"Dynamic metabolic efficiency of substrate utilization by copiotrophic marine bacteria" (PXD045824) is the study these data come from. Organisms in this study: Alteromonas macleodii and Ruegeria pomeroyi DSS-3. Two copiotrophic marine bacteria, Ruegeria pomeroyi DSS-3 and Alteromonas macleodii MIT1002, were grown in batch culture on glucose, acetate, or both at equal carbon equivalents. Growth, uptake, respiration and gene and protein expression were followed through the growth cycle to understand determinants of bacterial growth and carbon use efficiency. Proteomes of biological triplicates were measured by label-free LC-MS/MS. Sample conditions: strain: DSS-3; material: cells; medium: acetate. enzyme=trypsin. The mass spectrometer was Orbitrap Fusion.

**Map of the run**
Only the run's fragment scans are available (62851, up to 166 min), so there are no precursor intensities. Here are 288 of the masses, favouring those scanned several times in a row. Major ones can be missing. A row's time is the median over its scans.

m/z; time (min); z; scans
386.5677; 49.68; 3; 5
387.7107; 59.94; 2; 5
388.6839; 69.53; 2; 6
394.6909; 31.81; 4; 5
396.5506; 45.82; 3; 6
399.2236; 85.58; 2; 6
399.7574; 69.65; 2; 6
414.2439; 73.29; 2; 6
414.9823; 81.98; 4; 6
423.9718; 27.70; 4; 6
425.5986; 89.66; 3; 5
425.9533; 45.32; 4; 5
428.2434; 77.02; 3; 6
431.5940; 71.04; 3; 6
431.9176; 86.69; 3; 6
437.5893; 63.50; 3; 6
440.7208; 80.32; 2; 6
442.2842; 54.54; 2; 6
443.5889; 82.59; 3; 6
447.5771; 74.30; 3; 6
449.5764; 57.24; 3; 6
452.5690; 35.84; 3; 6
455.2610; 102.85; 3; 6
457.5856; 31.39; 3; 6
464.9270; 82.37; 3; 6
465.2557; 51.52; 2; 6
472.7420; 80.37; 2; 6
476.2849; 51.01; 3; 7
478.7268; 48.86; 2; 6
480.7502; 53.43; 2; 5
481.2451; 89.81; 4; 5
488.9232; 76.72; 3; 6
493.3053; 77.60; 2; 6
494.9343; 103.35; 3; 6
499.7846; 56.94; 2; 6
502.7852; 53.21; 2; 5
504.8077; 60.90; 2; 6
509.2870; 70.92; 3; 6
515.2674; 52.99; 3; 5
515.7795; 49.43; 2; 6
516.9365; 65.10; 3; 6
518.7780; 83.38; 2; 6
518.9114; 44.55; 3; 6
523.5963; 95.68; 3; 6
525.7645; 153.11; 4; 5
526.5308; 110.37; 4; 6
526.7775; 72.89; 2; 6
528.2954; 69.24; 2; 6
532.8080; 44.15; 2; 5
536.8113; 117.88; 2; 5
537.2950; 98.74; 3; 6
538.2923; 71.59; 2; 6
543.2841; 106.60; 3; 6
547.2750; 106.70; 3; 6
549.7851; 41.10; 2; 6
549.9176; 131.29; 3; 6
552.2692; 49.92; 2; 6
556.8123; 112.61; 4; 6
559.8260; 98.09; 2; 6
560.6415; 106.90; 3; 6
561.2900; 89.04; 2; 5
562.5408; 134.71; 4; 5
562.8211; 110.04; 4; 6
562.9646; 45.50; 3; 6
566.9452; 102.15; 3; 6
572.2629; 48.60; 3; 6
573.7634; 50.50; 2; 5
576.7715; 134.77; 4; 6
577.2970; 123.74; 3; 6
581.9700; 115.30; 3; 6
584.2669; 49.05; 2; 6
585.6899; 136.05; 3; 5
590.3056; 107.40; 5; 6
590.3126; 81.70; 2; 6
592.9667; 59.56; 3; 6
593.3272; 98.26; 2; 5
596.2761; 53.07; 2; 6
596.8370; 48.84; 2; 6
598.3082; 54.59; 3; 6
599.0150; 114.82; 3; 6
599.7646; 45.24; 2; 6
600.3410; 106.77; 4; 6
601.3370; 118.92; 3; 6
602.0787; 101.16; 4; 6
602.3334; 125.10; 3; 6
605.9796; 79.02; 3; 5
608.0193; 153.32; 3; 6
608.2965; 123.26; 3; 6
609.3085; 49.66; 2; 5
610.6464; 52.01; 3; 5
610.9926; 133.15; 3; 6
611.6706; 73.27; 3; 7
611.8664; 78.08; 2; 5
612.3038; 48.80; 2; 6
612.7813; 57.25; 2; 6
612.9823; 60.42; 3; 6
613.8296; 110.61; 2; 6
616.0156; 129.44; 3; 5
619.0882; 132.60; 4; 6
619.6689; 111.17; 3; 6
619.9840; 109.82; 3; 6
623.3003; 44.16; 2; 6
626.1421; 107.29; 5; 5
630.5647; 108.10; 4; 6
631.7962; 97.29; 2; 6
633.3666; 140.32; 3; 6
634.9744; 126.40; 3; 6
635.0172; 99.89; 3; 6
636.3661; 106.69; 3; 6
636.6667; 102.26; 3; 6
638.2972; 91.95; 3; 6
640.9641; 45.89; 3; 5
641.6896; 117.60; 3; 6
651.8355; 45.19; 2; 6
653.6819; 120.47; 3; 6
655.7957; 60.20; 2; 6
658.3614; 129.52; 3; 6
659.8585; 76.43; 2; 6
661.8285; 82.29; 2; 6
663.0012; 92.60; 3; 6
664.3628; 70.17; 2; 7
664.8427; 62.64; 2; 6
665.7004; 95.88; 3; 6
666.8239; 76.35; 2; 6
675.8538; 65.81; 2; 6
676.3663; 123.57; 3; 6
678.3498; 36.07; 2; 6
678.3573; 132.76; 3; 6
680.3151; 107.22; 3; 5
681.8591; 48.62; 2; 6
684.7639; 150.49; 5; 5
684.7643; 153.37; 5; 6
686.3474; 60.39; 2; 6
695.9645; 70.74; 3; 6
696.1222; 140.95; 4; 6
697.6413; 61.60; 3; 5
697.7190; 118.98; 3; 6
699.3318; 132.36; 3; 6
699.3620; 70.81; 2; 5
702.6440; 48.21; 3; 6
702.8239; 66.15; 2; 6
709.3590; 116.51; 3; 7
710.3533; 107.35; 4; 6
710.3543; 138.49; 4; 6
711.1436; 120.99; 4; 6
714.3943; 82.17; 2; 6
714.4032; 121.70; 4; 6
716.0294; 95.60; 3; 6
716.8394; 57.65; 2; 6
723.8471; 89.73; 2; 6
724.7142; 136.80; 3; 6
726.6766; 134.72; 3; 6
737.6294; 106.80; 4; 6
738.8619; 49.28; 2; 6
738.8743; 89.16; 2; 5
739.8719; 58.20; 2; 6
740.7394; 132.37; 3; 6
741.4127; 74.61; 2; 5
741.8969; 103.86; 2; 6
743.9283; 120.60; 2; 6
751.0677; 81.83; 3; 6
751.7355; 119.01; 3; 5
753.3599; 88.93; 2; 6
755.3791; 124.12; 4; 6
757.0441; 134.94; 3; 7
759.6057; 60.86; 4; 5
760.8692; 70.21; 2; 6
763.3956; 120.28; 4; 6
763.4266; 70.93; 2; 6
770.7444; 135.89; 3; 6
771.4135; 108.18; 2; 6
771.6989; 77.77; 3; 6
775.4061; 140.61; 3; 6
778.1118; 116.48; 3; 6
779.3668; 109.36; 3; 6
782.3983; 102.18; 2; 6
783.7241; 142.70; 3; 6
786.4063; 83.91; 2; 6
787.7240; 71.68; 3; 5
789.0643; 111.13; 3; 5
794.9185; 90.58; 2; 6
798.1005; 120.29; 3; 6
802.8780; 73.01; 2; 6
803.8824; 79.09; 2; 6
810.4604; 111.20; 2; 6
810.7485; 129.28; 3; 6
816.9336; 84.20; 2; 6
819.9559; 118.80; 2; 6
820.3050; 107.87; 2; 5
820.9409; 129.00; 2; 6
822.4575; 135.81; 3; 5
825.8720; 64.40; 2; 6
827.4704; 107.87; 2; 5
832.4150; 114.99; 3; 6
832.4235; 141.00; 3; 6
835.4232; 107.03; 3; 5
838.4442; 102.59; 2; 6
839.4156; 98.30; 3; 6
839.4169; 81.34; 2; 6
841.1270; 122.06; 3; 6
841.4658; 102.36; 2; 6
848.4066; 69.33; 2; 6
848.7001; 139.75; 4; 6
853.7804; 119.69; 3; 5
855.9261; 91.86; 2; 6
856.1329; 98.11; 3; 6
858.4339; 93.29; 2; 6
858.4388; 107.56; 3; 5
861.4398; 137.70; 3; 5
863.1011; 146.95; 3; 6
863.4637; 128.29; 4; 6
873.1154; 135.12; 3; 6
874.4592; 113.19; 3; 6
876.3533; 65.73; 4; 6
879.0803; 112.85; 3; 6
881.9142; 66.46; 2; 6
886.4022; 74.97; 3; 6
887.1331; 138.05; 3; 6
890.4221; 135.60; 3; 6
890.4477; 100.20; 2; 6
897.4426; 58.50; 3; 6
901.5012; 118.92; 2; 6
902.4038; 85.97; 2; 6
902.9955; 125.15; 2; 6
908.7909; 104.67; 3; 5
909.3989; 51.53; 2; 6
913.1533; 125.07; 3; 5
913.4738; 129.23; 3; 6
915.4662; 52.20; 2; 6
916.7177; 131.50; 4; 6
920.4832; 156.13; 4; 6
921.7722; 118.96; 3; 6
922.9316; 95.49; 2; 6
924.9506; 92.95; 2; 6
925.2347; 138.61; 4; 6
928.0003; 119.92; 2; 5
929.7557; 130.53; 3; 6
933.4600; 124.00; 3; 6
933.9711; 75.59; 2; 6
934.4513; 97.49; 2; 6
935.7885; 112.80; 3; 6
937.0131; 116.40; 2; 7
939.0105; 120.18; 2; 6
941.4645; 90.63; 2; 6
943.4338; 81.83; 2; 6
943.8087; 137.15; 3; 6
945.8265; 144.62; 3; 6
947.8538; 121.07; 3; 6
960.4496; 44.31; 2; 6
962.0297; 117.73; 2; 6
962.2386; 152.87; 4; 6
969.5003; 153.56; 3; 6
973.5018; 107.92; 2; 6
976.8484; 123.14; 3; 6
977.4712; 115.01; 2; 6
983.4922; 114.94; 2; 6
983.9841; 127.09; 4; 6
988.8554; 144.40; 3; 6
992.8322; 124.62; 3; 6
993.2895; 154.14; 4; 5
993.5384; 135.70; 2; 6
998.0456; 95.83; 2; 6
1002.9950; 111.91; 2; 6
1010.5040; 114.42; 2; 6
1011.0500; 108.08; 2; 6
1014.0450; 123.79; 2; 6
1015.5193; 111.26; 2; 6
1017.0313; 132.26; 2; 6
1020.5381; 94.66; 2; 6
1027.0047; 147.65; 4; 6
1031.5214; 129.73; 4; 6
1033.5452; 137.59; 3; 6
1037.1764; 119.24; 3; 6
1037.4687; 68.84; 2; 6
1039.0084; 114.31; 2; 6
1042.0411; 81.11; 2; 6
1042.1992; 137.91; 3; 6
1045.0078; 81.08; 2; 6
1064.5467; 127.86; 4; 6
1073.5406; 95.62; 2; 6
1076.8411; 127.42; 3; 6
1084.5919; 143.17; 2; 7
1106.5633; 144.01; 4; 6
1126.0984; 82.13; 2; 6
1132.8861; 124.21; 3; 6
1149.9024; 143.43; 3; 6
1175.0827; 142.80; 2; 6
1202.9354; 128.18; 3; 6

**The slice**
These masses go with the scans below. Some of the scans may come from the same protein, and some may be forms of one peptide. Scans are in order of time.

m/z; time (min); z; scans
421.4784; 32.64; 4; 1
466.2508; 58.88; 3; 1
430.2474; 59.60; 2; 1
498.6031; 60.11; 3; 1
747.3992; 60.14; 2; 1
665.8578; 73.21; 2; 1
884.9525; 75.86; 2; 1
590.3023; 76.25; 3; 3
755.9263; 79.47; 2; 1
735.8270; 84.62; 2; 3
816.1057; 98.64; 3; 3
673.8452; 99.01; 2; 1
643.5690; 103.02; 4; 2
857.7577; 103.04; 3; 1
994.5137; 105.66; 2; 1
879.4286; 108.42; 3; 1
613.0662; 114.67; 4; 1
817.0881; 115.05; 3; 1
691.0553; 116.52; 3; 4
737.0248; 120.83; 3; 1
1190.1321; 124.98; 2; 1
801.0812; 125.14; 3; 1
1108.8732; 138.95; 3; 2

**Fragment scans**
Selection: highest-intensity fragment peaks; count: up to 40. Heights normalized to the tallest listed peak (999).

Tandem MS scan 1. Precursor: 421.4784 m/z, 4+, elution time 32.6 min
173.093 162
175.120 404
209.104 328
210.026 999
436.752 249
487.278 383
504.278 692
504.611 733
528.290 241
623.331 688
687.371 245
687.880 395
Ranked matches:
1) TAHKNGTTLREEAVR (confidence 0.90)
Marked peaks:
173.09 → b2
175.12 → y1
209.10 → AH internal
436.75 → y7 2+
487.28 → y8 2+
504.28 → y13 3+
504.61 → y13 3+ isotope
623.33 → y11 2+
687.37 → y12 2+

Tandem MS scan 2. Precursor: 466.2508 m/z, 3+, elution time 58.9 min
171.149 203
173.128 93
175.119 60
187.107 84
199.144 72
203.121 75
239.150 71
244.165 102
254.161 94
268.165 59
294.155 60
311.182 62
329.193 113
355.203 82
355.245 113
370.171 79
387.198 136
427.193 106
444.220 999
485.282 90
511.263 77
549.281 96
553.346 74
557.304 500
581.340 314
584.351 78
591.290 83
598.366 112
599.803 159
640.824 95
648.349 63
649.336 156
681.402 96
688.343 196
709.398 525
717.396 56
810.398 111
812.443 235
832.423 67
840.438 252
Ranked matches:
1) VVRPEQMIGPRD (confidence 0.99)
Marked peaks:
171.15 → a2
199.14 → b2
254.16 → RP internal
268.17 → IGP internal
311.18 → GPR internal
355.20 → b6 2+
355.25 → b3
370.17 → y3-NH3
387.20 → y3
427.19 → y4-NH3
444.22 → y4
511.26 → RPEQ internal
553.35 → a5
557.30 → y5
581.34 → b5
591.29 → y10-NH3 2+
599.80 → y10 2+
640.82 → y11-NH3 2+
649.34 → y11 2+
681.40 → a6
688.34 → y6
709.40 → b6
812.44 → a7
840.44 → b7

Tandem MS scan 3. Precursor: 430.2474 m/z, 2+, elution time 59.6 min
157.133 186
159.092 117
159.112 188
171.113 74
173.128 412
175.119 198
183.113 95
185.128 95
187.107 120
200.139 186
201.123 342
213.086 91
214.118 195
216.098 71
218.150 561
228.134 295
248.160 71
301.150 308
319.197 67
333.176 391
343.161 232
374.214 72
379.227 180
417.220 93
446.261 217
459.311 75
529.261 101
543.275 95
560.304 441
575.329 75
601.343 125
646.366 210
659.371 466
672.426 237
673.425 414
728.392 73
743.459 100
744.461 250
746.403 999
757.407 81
Ranked matches:
1) ISVNLDAK (confidence 0.99)
Marked peaks:
159.11 → SV-CO internal
173.13 → a2
183.11 → b2-H2O
187.11 → SV internal
200.14 → y2-H2O
201.12 → b2
214.12 → VN internal
218.15 → y2
228.13 → NL internal
301.15 → SVN internal
333.18 → y3
343.16 → NLD internal
446.26 → y4
543.28 → y5-NH3
560.30 → y5
659.37 → y6
728.39 → y7-H2O
746.40 → y7

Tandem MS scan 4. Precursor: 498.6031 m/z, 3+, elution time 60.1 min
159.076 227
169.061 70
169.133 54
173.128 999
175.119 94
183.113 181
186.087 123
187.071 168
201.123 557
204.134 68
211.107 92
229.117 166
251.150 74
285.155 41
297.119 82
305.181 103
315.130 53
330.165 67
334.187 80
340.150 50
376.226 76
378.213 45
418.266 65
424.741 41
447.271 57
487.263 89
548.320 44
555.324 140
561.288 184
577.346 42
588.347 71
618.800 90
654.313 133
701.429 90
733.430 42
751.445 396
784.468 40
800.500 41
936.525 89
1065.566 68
Ranked matches:
1) TVEVEGQPVHLTGK (confidence 0.99)
Marked peaks:
159.08 → TG internal
169.06 → EG-H2O internal
173.13 → a2
183.11 → b2-H2O
186.09 → GQ internal
187.07 → EG internal
201.12 → b2
204.13 → y2
211.11 → VE-H2O internal
229.12 → VE internal
251.15 → HL internal
297.12 → EGQ-H2O internal
305.18 → y3
315.13 → EGQ internal
330.17 → b3
334.19 → PVH internal
376.23 → y7 2+
418.27 → y4
447.27 → PVHL internal
548.32 → PVHLT internal
555.32 → y5
733.43 → y7-H2O
751.45 → y7
936.53 → y9
1065.57 → y10

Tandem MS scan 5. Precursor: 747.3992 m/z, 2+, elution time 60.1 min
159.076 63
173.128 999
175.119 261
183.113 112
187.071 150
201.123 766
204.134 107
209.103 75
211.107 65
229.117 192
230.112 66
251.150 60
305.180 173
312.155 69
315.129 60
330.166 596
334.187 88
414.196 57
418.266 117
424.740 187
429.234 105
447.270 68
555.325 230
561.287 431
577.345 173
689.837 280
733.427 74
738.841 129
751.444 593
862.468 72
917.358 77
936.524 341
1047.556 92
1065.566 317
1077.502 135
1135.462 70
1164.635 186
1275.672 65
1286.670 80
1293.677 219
The same neutral mass as scan 4, at another charge and at about the same time. Shared peaks include that scan's b3, y2, y3, y4, y5, y7, y9 and y10.
Ranked matches:
1) TVEVEGQPVHLTGK (confidence 0.99)
Marked peaks:
159.08 → TG internal
173.13 → a2
183.11 → b2-H2O
187.07 → EG internal
201.12 → b2
204.13 → y2
211.11 → VE-H2O internal
229.12 → VE internal
251.15 → HL internal
305.18 → y3
312.16 → b3-H2O
315.13 → EGQ internal
330.17 → b3
334.19 → PVH internal
414.20 → VEGQ internal
418.27 → y4
429.23 → b4
447.27 → PVHL internal
555.33 → y5
751.44 → y7
936.52 → y9
1047.56 → y10-H2O
1065.57 → y10
1164.64 → y11
1275.67 → y12-H2O
1293.68 → y12

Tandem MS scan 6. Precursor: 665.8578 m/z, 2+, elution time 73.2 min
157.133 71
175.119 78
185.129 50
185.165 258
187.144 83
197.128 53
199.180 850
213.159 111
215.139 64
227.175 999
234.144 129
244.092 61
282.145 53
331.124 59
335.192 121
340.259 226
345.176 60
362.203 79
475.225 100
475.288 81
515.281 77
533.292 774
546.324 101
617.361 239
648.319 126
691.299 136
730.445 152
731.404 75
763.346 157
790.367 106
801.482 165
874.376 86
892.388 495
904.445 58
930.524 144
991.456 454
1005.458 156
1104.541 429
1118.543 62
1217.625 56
Ranked matches:
1) ILLVEDDPTTSK (confidence 0.99)
Marked peaks:
185.17 → LV-CO internal
199.18 → a2
213.16 → LV internal
227.18 → b2
234.14 → y2
335.19 → y3
340.26 → b3
515.28 → y5-H2O
533.29 → y5
648.32 → y6
763.35 → y7
874.38 → y8-H2O
892.39 → y8
991.46 → y9
1104.54 → y10
1217.63 → y11
Probably co-isolated: ASDGAEAIAALQSK/2 at m/z 666.34, with b4 331.12, y3 362.20, y4 475.29, y5 546.32, y6 617.36, y7 730.45, y8 801.48, y9 930.52

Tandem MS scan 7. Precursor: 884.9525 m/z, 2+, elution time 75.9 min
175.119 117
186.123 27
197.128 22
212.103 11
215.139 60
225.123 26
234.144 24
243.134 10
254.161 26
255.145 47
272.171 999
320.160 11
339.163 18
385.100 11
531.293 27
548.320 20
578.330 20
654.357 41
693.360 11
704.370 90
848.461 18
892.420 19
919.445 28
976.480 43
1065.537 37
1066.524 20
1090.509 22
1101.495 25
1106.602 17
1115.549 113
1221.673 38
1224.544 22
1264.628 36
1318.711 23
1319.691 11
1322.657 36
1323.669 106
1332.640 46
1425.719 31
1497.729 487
Ranked matches:
1) GYVLRDPQADGLPDPR (confidence 0.90)
Marked peaks:
175.12 → y1
254.16 → y2-H2O
255.15 → y2-NH3
272.17 → y2
320.16 → b3
654.36 → y6
704.37 → b6
1065.54 → y10
1115.55 → b10
1497.73 → b14

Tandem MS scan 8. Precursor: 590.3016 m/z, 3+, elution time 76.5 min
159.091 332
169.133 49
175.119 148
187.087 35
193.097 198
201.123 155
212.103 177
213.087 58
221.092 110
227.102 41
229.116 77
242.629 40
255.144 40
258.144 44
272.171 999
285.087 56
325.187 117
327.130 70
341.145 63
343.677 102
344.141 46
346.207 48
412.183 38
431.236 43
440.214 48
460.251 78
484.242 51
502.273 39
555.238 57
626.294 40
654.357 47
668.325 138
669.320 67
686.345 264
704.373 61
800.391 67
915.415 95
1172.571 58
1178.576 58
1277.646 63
Same neutral mass as scan 7, in a different charge state. Shared peaks include scan 7's b6, y1, y2 and y6.
Ranked matches:
1) GYVLRDPQADGLPDPR (confidence 0.90)
Marked peaks:
175.12 → y1
193.10 → a2
213.09 → DP internal
221.09 → b2
242.63 → y4 2+
255.14 → y2-NH3
272.17 → y2
341.15 → DPQ internal
412.18 → DPQA internal
654.36 → y6
704.37 → b6
1172.57 → b11
Probably co-isolated: VEDPNLWDNPENAQK/3 at m/z 590.28, with b2 229.12, y3 346.21, y4 460.25, b5 555.24, b6 668.33, y6 686.35, y7 800.39, y8 915.42

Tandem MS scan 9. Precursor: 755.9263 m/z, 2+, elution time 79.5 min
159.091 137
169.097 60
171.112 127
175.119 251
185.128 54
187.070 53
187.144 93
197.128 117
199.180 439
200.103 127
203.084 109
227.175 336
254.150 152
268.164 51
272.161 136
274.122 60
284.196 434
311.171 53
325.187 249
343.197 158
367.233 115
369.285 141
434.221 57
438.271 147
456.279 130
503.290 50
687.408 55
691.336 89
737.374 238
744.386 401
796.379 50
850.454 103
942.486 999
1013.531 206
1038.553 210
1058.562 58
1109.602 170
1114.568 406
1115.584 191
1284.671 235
Ranked matches:
1) LIGLTAPTPAAASEAK (confidence 0.90)
Marked peaks:
169.10 → AP internal
171.11 → IG internal
199.18 → a2
227.18 → b2
254.15 → GLT-H2O internal
272.16 → GLT internal
284.20 → b3
311.17 → PAAA internal
343.20 → GLTA internal
434.22 → y4
744.39 → y8
942.49 → y10
1013.53 → y11
1114.57 → y12
1284.67 → y14

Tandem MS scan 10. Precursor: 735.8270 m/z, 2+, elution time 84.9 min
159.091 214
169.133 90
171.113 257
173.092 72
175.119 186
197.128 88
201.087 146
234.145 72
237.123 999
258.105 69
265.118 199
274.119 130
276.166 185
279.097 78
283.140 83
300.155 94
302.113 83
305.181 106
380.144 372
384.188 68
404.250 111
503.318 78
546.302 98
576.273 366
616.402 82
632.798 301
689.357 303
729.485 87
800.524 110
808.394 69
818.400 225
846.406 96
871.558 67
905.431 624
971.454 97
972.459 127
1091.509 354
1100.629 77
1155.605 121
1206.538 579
Ranked matches:
1) TYDWSELGNETR (confidence 0.99)
Marked peaks:
159.09 → imm. W
171.11 → LG internal
175.12 → y1
237.12 → a2
265.12 → b2
274.12 → WS internal
276.17 → y2
279.10 → YD internal
300.16 → ELG internal
302.11 → DW internal
380.14 → b3
576.27 → y5
689.36 → y6
818.40 → y7
905.43 → y8
1091.51 → y9
1206.54 → y10

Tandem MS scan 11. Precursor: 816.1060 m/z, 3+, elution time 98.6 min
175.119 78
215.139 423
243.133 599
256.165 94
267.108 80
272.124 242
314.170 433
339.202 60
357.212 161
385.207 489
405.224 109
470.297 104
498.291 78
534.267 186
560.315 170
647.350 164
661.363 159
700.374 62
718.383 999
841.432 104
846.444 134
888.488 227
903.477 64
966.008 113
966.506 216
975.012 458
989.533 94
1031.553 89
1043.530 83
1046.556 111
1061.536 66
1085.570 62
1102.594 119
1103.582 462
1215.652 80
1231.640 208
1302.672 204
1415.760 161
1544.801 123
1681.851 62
Ranked matches:
1) IEAALPGIHELAQGGTAVGTGLNTR (confidence 0.99)
Marked peaks:
175.12 → y1
215.14 → a2
243.13 → b2
256.17 → AAL internal
267.11 → HE internal
272.12 → EAA internal
314.17 → b3
339.20 → ALPG internal
357.21 → a4
385.21 → b4
405.22 → PGIH internal
470.30 → a5
498.29 → b5
534.27 → PGIHE internal
560.32 → y5
647.35 → PGIHEL internal
661.36 → y6
700.37 → y7-H2O
718.38 → y7
841.43 → y17 2+
888.49 → y9
966.01 → y20-H2O 2+
966.51 → y20-NH3 2+
975.01 → y20 2+
989.53 → y10
1031.55 → b10
1046.56 → y11
1085.57 → y12-H2O
1102.59 → y23 2+
1103.58 → y12
1231.64 → y13
1302.67 → y14
1415.76 → y15
1544.80 → y16
1681.85 → y17

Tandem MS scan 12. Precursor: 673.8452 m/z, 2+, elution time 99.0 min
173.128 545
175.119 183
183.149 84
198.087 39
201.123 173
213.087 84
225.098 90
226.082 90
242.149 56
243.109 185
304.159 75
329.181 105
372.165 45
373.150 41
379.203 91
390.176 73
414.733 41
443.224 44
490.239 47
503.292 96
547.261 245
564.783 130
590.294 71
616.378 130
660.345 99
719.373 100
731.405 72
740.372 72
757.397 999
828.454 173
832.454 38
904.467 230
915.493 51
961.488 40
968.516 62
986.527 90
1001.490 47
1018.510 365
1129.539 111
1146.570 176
Ranked matches:
1) SIQNFPIGWER (confidence 0.99)
Marked peaks:
173.13 → a2
175.12 → y1
201.12 → b2
242.15 → IQ internal
243.11 → QN internal
304.16 → y2
329.18 → b3
373.15 → GWE internal
379.20 → y6 2+
390.18 → QNF internal
443.22 → b4
490.24 → y3
547.26 → y4
564.78 → y9-H2O 2+
590.29 → b5
660.35 → y5
740.37 → y6-NH3
757.40 → y6
904.47 → y7
1001.49 → y8-NH3
1018.51 → y8
1129.54 → y9-NH3
1146.57 → y9
Probably co-isolated: KFVSAADITVGTPDISLAGR/3 at m/z 673.37, with y5 503.29, y6 616.38, b7 719.37, y7 731.41, y8 828.45, b8 832.45, y10 986.53

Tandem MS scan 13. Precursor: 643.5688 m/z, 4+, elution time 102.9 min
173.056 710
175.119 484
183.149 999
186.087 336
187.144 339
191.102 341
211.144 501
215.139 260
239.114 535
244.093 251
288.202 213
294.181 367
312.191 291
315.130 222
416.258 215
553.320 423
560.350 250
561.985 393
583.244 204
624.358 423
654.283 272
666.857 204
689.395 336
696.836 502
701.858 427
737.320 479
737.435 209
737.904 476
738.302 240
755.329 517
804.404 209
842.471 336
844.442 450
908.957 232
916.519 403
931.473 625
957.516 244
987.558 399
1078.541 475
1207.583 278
Ranked matches:
1) THTQDATPLTLGQEFSGYAHQIR (confidence 0.99)
Marked peaks:
175.12 → y1
183.15 → PL-CO internal
186.09 → GQ internal
187.14 → LT-CO internal
211.14 → PL internal
215.14 → LT internal
239.11 → b2
288.20 → y2
294.18 → TPL-H2O internal
312.19 → TPL internal
315.13 → QDA internal
416.26 → y3
553.32 → y4
583.24 → b5
624.36 → y5
654.28 → b6
696.84 → y12 2+
737.32 → b7-H2O
738.30 → b7-NH3
755.33 → b7
844.44 → y7
931.47 → y8
1078.54 → y9
1207.58 → y10
Probably co-isolated: DGAPISGQTIAGAVEGSLKR/3 at m/z 643.01, with b2 173.06, b3 244.09, y5 560.35, y6 689.40, y9 916.52, y10 987.56

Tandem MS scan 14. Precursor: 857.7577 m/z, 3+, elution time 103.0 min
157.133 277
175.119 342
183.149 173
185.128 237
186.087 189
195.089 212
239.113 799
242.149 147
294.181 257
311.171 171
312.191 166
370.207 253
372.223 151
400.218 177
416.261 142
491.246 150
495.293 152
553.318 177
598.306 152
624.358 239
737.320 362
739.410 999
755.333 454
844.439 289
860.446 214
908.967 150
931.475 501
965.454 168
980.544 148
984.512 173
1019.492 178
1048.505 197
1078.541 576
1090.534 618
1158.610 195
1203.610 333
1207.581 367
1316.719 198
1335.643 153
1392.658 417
The same neutral mass as scan 13, at another charge and at about the same time. Shared peaks include that scan's y1, y3, y4, y5, y7, y8, y9 and y10.
Ranked matches:
1) THTQDATPLTLGQEFSGYAHQIR (confidence 0.99)
Marked peaks:
175.12 → y1
186.09 → GQ internal
239.11 → b2
242.15 → QI internal
294.18 → TPL-H2O internal
312.19 → TPL internal
400.22 → TLGQ internal
416.26 → y3
553.32 → y4
624.36 → y5
737.32 → b7-H2O
755.33 → b7
844.44 → y7
860.45 → y15 2+
908.97 → y16 2+
931.48 → y8
965.45 → b9
1048.51 → b10-H2O
1078.54 → y9
1207.58 → y10
1335.64 → y11
1392.66 → y12

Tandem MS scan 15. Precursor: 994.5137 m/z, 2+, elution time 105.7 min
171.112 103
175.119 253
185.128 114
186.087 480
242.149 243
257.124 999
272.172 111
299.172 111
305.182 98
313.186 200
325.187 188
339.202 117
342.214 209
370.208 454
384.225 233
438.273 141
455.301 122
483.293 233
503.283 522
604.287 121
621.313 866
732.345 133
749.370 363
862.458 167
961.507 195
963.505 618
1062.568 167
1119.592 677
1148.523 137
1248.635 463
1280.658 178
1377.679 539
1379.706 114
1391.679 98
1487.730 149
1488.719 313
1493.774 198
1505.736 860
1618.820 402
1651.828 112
Ranked matches:
1) GQALIQEEGVTIQPYWR (confidence 0.99)
Marked peaks:
175.12 → y1
185.13 → AL internal
186.09 → b2
242.15 → IQ internal
257.12 → b3
313.19 → QAL internal
339.20 → IQP internal
342.21 → a4
370.21 → b4
483.29 → b5
604.29 → y4-NH3
621.31 → y4
732.35 → y5-NH3
749.37 → y5
862.46 → y6
963.51 → y7
1062.57 → y8
1119.59 → y9
1248.64 → y10
1377.68 → y11
1487.73 → y12-H2O
1488.72 → y12-NH3
1505.74 → y12
1618.82 → y13

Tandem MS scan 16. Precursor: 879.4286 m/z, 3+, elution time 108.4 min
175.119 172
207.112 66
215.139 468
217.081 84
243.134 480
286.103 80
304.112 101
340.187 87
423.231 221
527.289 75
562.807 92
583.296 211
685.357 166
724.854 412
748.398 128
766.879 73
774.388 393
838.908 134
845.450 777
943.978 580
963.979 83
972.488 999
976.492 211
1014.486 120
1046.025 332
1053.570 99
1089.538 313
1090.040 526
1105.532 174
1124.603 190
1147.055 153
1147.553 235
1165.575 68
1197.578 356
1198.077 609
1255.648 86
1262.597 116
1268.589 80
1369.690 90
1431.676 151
Ranked matches:
1) IETDSFGPLEVPADRYWGAQTQR (confidence 0.99)
Marked peaks:
175.12 → y1
215.14 → a2
217.08 → TD internal
243.13 → b2
286.10 → TDS-H2O internal
304.11 → TDS internal
340.19 → PLE internal
583.30 → y9 2+
724.85 → y12 2+
774.39 → y13 2+
838.91 → y14 2+
943.98 → y16 2+
963.98 → y17-NH3 2+
972.49 → y17 2+
1046.03 → y18 2+
1089.54 → y19 2+
1090.04 → y19 2+ isotope
1147.06 → y20 2+
1147.55 → y20 2+ isotope
1165.58 → y9
1197.58 → y21 2+
1198.08 → y21 2+ isotope
1262.60 → y10-H2O
1431.68 → y12-NH3
Probably co-isolated: SAEQLRPSLAAMNYEMPPELYAR/3 at m/z 879.76, with b6 685.36, y6 748.40, y7 845.45, y8 976.49, b10 1053.57, y9 1105.53, b11 1124.60, b12 1255.65, y10 1268.59, b13 1369.69

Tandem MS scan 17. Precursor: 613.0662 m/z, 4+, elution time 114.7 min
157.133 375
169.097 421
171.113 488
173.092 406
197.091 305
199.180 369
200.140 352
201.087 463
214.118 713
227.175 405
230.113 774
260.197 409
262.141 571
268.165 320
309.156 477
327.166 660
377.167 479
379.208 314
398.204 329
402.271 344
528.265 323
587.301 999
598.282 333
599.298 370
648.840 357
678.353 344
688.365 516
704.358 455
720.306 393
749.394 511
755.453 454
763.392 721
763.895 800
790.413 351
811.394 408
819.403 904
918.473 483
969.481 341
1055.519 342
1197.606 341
Ranked matches:
1) VNPTQAEALTQVAAHVMGNDAAIK (confidence 0.90)
Marked peaks:
197.09 → b2-NH3
214.12 → b2
260.20 → y2
309.16 → PTQ-H2O internal
327.17 → PTQ internal
379.21 → VAAH internal
398.20 → PTQA internal
402.27 → y4
528.27 → y10 2+
598.28 → PTQAEA internal
599.30 → y12 2+
648.84 → y13 2+
688.37 → y7
704.36 → y14-NH3 2+
763.39 → y15 2+
763.90 → y15 2+ isotope
811.39 → b8
819.40 → y8
918.47 → y9
1055.52 → y10
1197.61 → y12

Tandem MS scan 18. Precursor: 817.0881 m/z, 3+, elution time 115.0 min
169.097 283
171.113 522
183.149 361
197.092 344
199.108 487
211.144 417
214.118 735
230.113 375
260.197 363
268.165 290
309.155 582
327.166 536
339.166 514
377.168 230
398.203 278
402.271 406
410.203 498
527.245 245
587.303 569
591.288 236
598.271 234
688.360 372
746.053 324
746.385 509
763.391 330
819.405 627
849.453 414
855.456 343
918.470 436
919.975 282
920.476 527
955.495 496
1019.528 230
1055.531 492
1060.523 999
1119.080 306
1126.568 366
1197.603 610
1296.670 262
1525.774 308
The same neutral mass as scan 17, in a different charge state and at about the same time. Shared peaks include scan 17's y2, y4, y7, y8, y9, y10, y12 and y15 2+.
Ranked matches:
1) VNPTQAEALTQVAAHVMGNDAAIK (confidence 0.99)
Marked peaks:
171.11 → VA internal
197.09 → b2-NH3
199.11 → PT internal
214.12 → b2
230.11 → TQ internal
260.20 → y2
309.16 → PTQ-H2O internal
327.17 → PTQ internal
398.20 → PTQA internal
402.27 → y4
410.20 → y8 2+
527.25 → PTQAE internal
688.36 → y7
746.05 → y22 3+
746.39 → y22 3+ isotope
763.39 → y15 2+
819.41 → y8
855.46 → y17 2+
918.47 → y9
919.98 → y18 2+
920.48 → y18 2+ isotope
955.50 → y19 2+
1019.53 → y20 2+
1055.53 → y10
1126.57 → y11
1197.60 → y12
1296.67 → y13
1525.77 → y15

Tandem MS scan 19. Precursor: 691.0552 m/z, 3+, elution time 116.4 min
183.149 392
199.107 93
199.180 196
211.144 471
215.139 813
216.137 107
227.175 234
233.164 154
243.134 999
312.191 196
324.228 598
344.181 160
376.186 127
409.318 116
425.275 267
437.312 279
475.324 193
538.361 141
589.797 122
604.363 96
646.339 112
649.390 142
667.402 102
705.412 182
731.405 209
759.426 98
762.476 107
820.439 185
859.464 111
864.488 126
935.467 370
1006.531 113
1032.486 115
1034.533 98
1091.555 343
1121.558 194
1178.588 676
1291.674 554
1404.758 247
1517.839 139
Ranked matches:
1) IETPILILSGVDDTESKIK (confidence 0.99)
Marked peaks:
183.15 → PI-CO internal
199.11 → TP internal
199.18 → IL-CO internal
211.14 → PI internal
215.14 → a2
227.18 → IL internal
243.13 → b2
312.19 → TPI internal
324.23 → PIL internal
344.18 → b3
425.28 → TPIL internal
437.31 → PILI internal
475.32 → y4
589.80 → y11 2+
604.36 → y5
646.34 → y12 2+
649.39 → b6-H2O
667.40 → b6
705.41 → y6
759.43 → y14 2+
762.48 → b7-H2O
820.44 → y7
864.49 → y16 2+
935.47 → y8
1034.53 → y9
1091.56 → y10
1178.59 → y11
1291.67 → y12
1404.76 → y13
1517.84 → y14

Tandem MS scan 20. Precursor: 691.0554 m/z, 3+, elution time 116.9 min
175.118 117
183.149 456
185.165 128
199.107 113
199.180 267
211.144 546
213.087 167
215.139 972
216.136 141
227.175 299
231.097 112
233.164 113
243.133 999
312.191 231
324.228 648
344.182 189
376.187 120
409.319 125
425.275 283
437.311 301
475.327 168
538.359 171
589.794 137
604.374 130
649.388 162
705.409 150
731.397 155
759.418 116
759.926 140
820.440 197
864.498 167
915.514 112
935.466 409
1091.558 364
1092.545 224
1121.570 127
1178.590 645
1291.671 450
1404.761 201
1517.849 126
Same precursor as scan 19. The peaks in common include that scan's y10, y11, y11 2+, y12, y13, y14, y14 2+ and y16 2+.
Ranked matches:
1) IETPILILSGVDDTESKIK (confidence 0.99)
Marked peaks:
183.15 → PI-CO internal
199.11 → TP internal
199.18 → IL-CO internal
211.14 → PI internal
213.09 → ET-H2O internal
215.14 → a2
216.14 → SK internal
227.18 → IL internal
231.10 → ET internal
243.13 → b2
312.19 → TPI internal
324.23 → PIL internal
344.18 → b3
425.28 → TPIL internal
437.31 → PILI internal
475.33 → y4
589.79 → y11 2+
604.37 → y5
649.39 → b6-H2O
705.41 → y6
759.42 → y14 2+
759.93 → y14 2+ isotope
820.44 → y7
864.50 → y16 2+
935.47 → y8
1091.56 → y10
1178.59 → y11
1291.67 → y12
1404.76 → y13
1517.85 → y14

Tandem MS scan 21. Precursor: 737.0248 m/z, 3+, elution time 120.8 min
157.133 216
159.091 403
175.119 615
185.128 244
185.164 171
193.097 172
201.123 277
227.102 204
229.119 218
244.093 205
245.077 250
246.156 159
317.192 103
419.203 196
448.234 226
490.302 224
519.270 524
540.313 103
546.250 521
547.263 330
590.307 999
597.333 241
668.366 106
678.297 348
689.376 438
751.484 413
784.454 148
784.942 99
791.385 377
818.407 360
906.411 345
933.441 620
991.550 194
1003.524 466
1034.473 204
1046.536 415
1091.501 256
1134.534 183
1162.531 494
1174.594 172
Ranked matches:
1) RFDQMLDQGALDEVAAMAAR as its M+1 isotope (confidence 0.90)
Marked peaks:
157.13 → AL-CO internal
175.12 → y1
185.13 → AL internal
201.12 → LD-CO internal
229.12 → LD internal
244.09 → DQ internal
245.08 → DE internal
246.16 → y2
317.19 → y3
419.20 → b3
448.23 → y4
519.27 → y5
546.25 → b9 2+
547.26 → b4
590.31 → y6
678.30 → b5
689.38 → y7
791.39 → b6
818.41 → y8
906.41 → b7
933.44 → y9
1034.47 → b8
1046.54 → y10
1091.50 → b9
1134.53 → a10
1162.53 → b10
1174.59 → y12

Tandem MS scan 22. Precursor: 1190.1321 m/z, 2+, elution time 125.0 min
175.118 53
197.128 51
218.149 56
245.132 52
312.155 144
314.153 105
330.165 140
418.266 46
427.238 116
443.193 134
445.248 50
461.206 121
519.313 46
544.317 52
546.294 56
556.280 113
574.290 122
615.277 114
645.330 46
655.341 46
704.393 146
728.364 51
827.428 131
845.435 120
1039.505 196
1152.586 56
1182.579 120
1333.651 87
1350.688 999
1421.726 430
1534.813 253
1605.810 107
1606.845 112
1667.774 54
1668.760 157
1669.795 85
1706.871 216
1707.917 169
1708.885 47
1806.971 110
Ranked matches:
1) ESLMLVTALAPTIGYDNATTVAK (confidence 0.99)
Marked peaks:
218.15 → y2
245.13 → LM internal
312.16 → b3-H2O
330.17 → b3
418.27 → y4
443.19 → b4-H2O
445.25 → SLML internal
461.21 → b4
519.31 → y5
546.29 → a5
556.28 → b5-H2O
574.29 → b5
655.34 → b6-H2O
704.39 → y7
827.43 → b8-H2O
845.44 → b8
1039.51 → y10
1152.59 → y11
1333.65 → y13-NH3
1350.69 → y13
1421.73 → y14
1534.81 → y15

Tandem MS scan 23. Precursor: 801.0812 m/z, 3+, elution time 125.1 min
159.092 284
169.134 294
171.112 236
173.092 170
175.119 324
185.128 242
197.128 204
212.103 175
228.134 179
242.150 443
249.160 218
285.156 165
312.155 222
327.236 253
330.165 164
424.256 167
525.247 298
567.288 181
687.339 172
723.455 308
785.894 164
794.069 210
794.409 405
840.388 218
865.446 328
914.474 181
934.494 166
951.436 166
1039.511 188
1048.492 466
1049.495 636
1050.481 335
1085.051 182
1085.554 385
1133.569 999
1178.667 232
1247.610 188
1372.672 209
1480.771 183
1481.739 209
Ranked matches: unknown

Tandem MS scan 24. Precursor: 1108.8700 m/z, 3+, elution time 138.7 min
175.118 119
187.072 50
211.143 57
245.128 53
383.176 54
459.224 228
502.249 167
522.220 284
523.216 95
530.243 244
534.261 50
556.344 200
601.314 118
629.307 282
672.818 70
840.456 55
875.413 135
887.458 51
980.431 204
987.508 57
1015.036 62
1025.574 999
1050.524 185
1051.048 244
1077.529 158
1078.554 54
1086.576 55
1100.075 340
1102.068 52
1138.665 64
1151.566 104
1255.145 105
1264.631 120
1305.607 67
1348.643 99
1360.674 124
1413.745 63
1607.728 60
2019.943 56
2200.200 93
Ranked matches: no peptide assigned

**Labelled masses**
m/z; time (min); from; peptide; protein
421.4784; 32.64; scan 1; TAHKNGTTLREEAVR; fumC
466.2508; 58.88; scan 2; VVRPEQMIGPRD; fumC
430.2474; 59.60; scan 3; ISVNLDAK; ctrA
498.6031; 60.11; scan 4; TVEVEGQPVHLTGK; ctrA
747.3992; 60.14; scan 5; TVEVEGQPVHLTGK; ctrA
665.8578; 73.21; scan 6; ILLVEDDPTTSK; ctrA
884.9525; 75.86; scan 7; GYVLRDPQADGLPDPR; ctrA
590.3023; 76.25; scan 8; GYVLRDPQADGLPDPR; ctrA
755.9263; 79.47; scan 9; LIGLTAPTPAAASEAK; Oligopeptide/dipeptide ABC transporter, periplasmic substrate-binding protein (Q5LSV7)
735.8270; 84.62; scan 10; TYDWSELGNETR; Oligopeptide/dipeptide ABC transporter, periplasmic substrate-binding protein (Q5LSV7)
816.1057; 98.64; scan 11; IEAALPGIHELAQGGTAVGTGLNTR; fumC
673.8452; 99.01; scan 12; SIQNFPIGWER; fumC
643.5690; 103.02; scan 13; THTQDATPLTLGQEFSGYAHQIR; fumC
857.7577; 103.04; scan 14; THTQDATPLTLGQEFSGYAHQIR; fumC
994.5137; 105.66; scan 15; GQALIQEEGVTIQPYWR; Oligopeptide/dipeptide ABC transporter, periplasmic substrate-binding protein (Q5LSV7)
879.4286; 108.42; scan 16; IETDSFGPLEVPADRYWGAQTQR; fumC
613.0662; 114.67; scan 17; VNPTQAEALTQVAAHVMGNDAAIK; fumC
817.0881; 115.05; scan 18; VNPTQAEALTQVAAHVMGNDAAIK; fumC
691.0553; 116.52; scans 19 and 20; IETPILILSGVDDTESKIK; ctrA
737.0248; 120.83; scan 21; RFDQMLDQGALDEVAAMAAR as its M+1 isotope; miaA
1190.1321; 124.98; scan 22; ESLMLVTALAPTIGYDNATTVAK; fumC
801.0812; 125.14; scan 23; unknown; -
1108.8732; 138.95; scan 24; unknown; -

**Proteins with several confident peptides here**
- Scans 1, 2, 11, 12, 13, 14, 16, 17, 18 and 22: 8 peptides of Fumarate hydratase class II (fumC, Q5LS64). These scans cover residues 6-39, 187-209, 215-239, 325-348, 404-441 and 453-464 of its 464 residues.
- Scans 3, 4, 5, 6, 7, 8, 19 and 20: 5 peptides of DNA-binding response regulator CtrA (ctrA, Q5LST7). These scans cover residues 3-14, 71-89, 132-153 and 218-233 of its 238 residues.
- Scans 9, 10 and 15: 3 peptides of Oligopeptide/dipeptide ABC transporter, periplasmic substrate-binding protein (SPO1659, Q5LSV7). These scans cover residues 102-117, 136-147 and 562-578 of its 608 residues.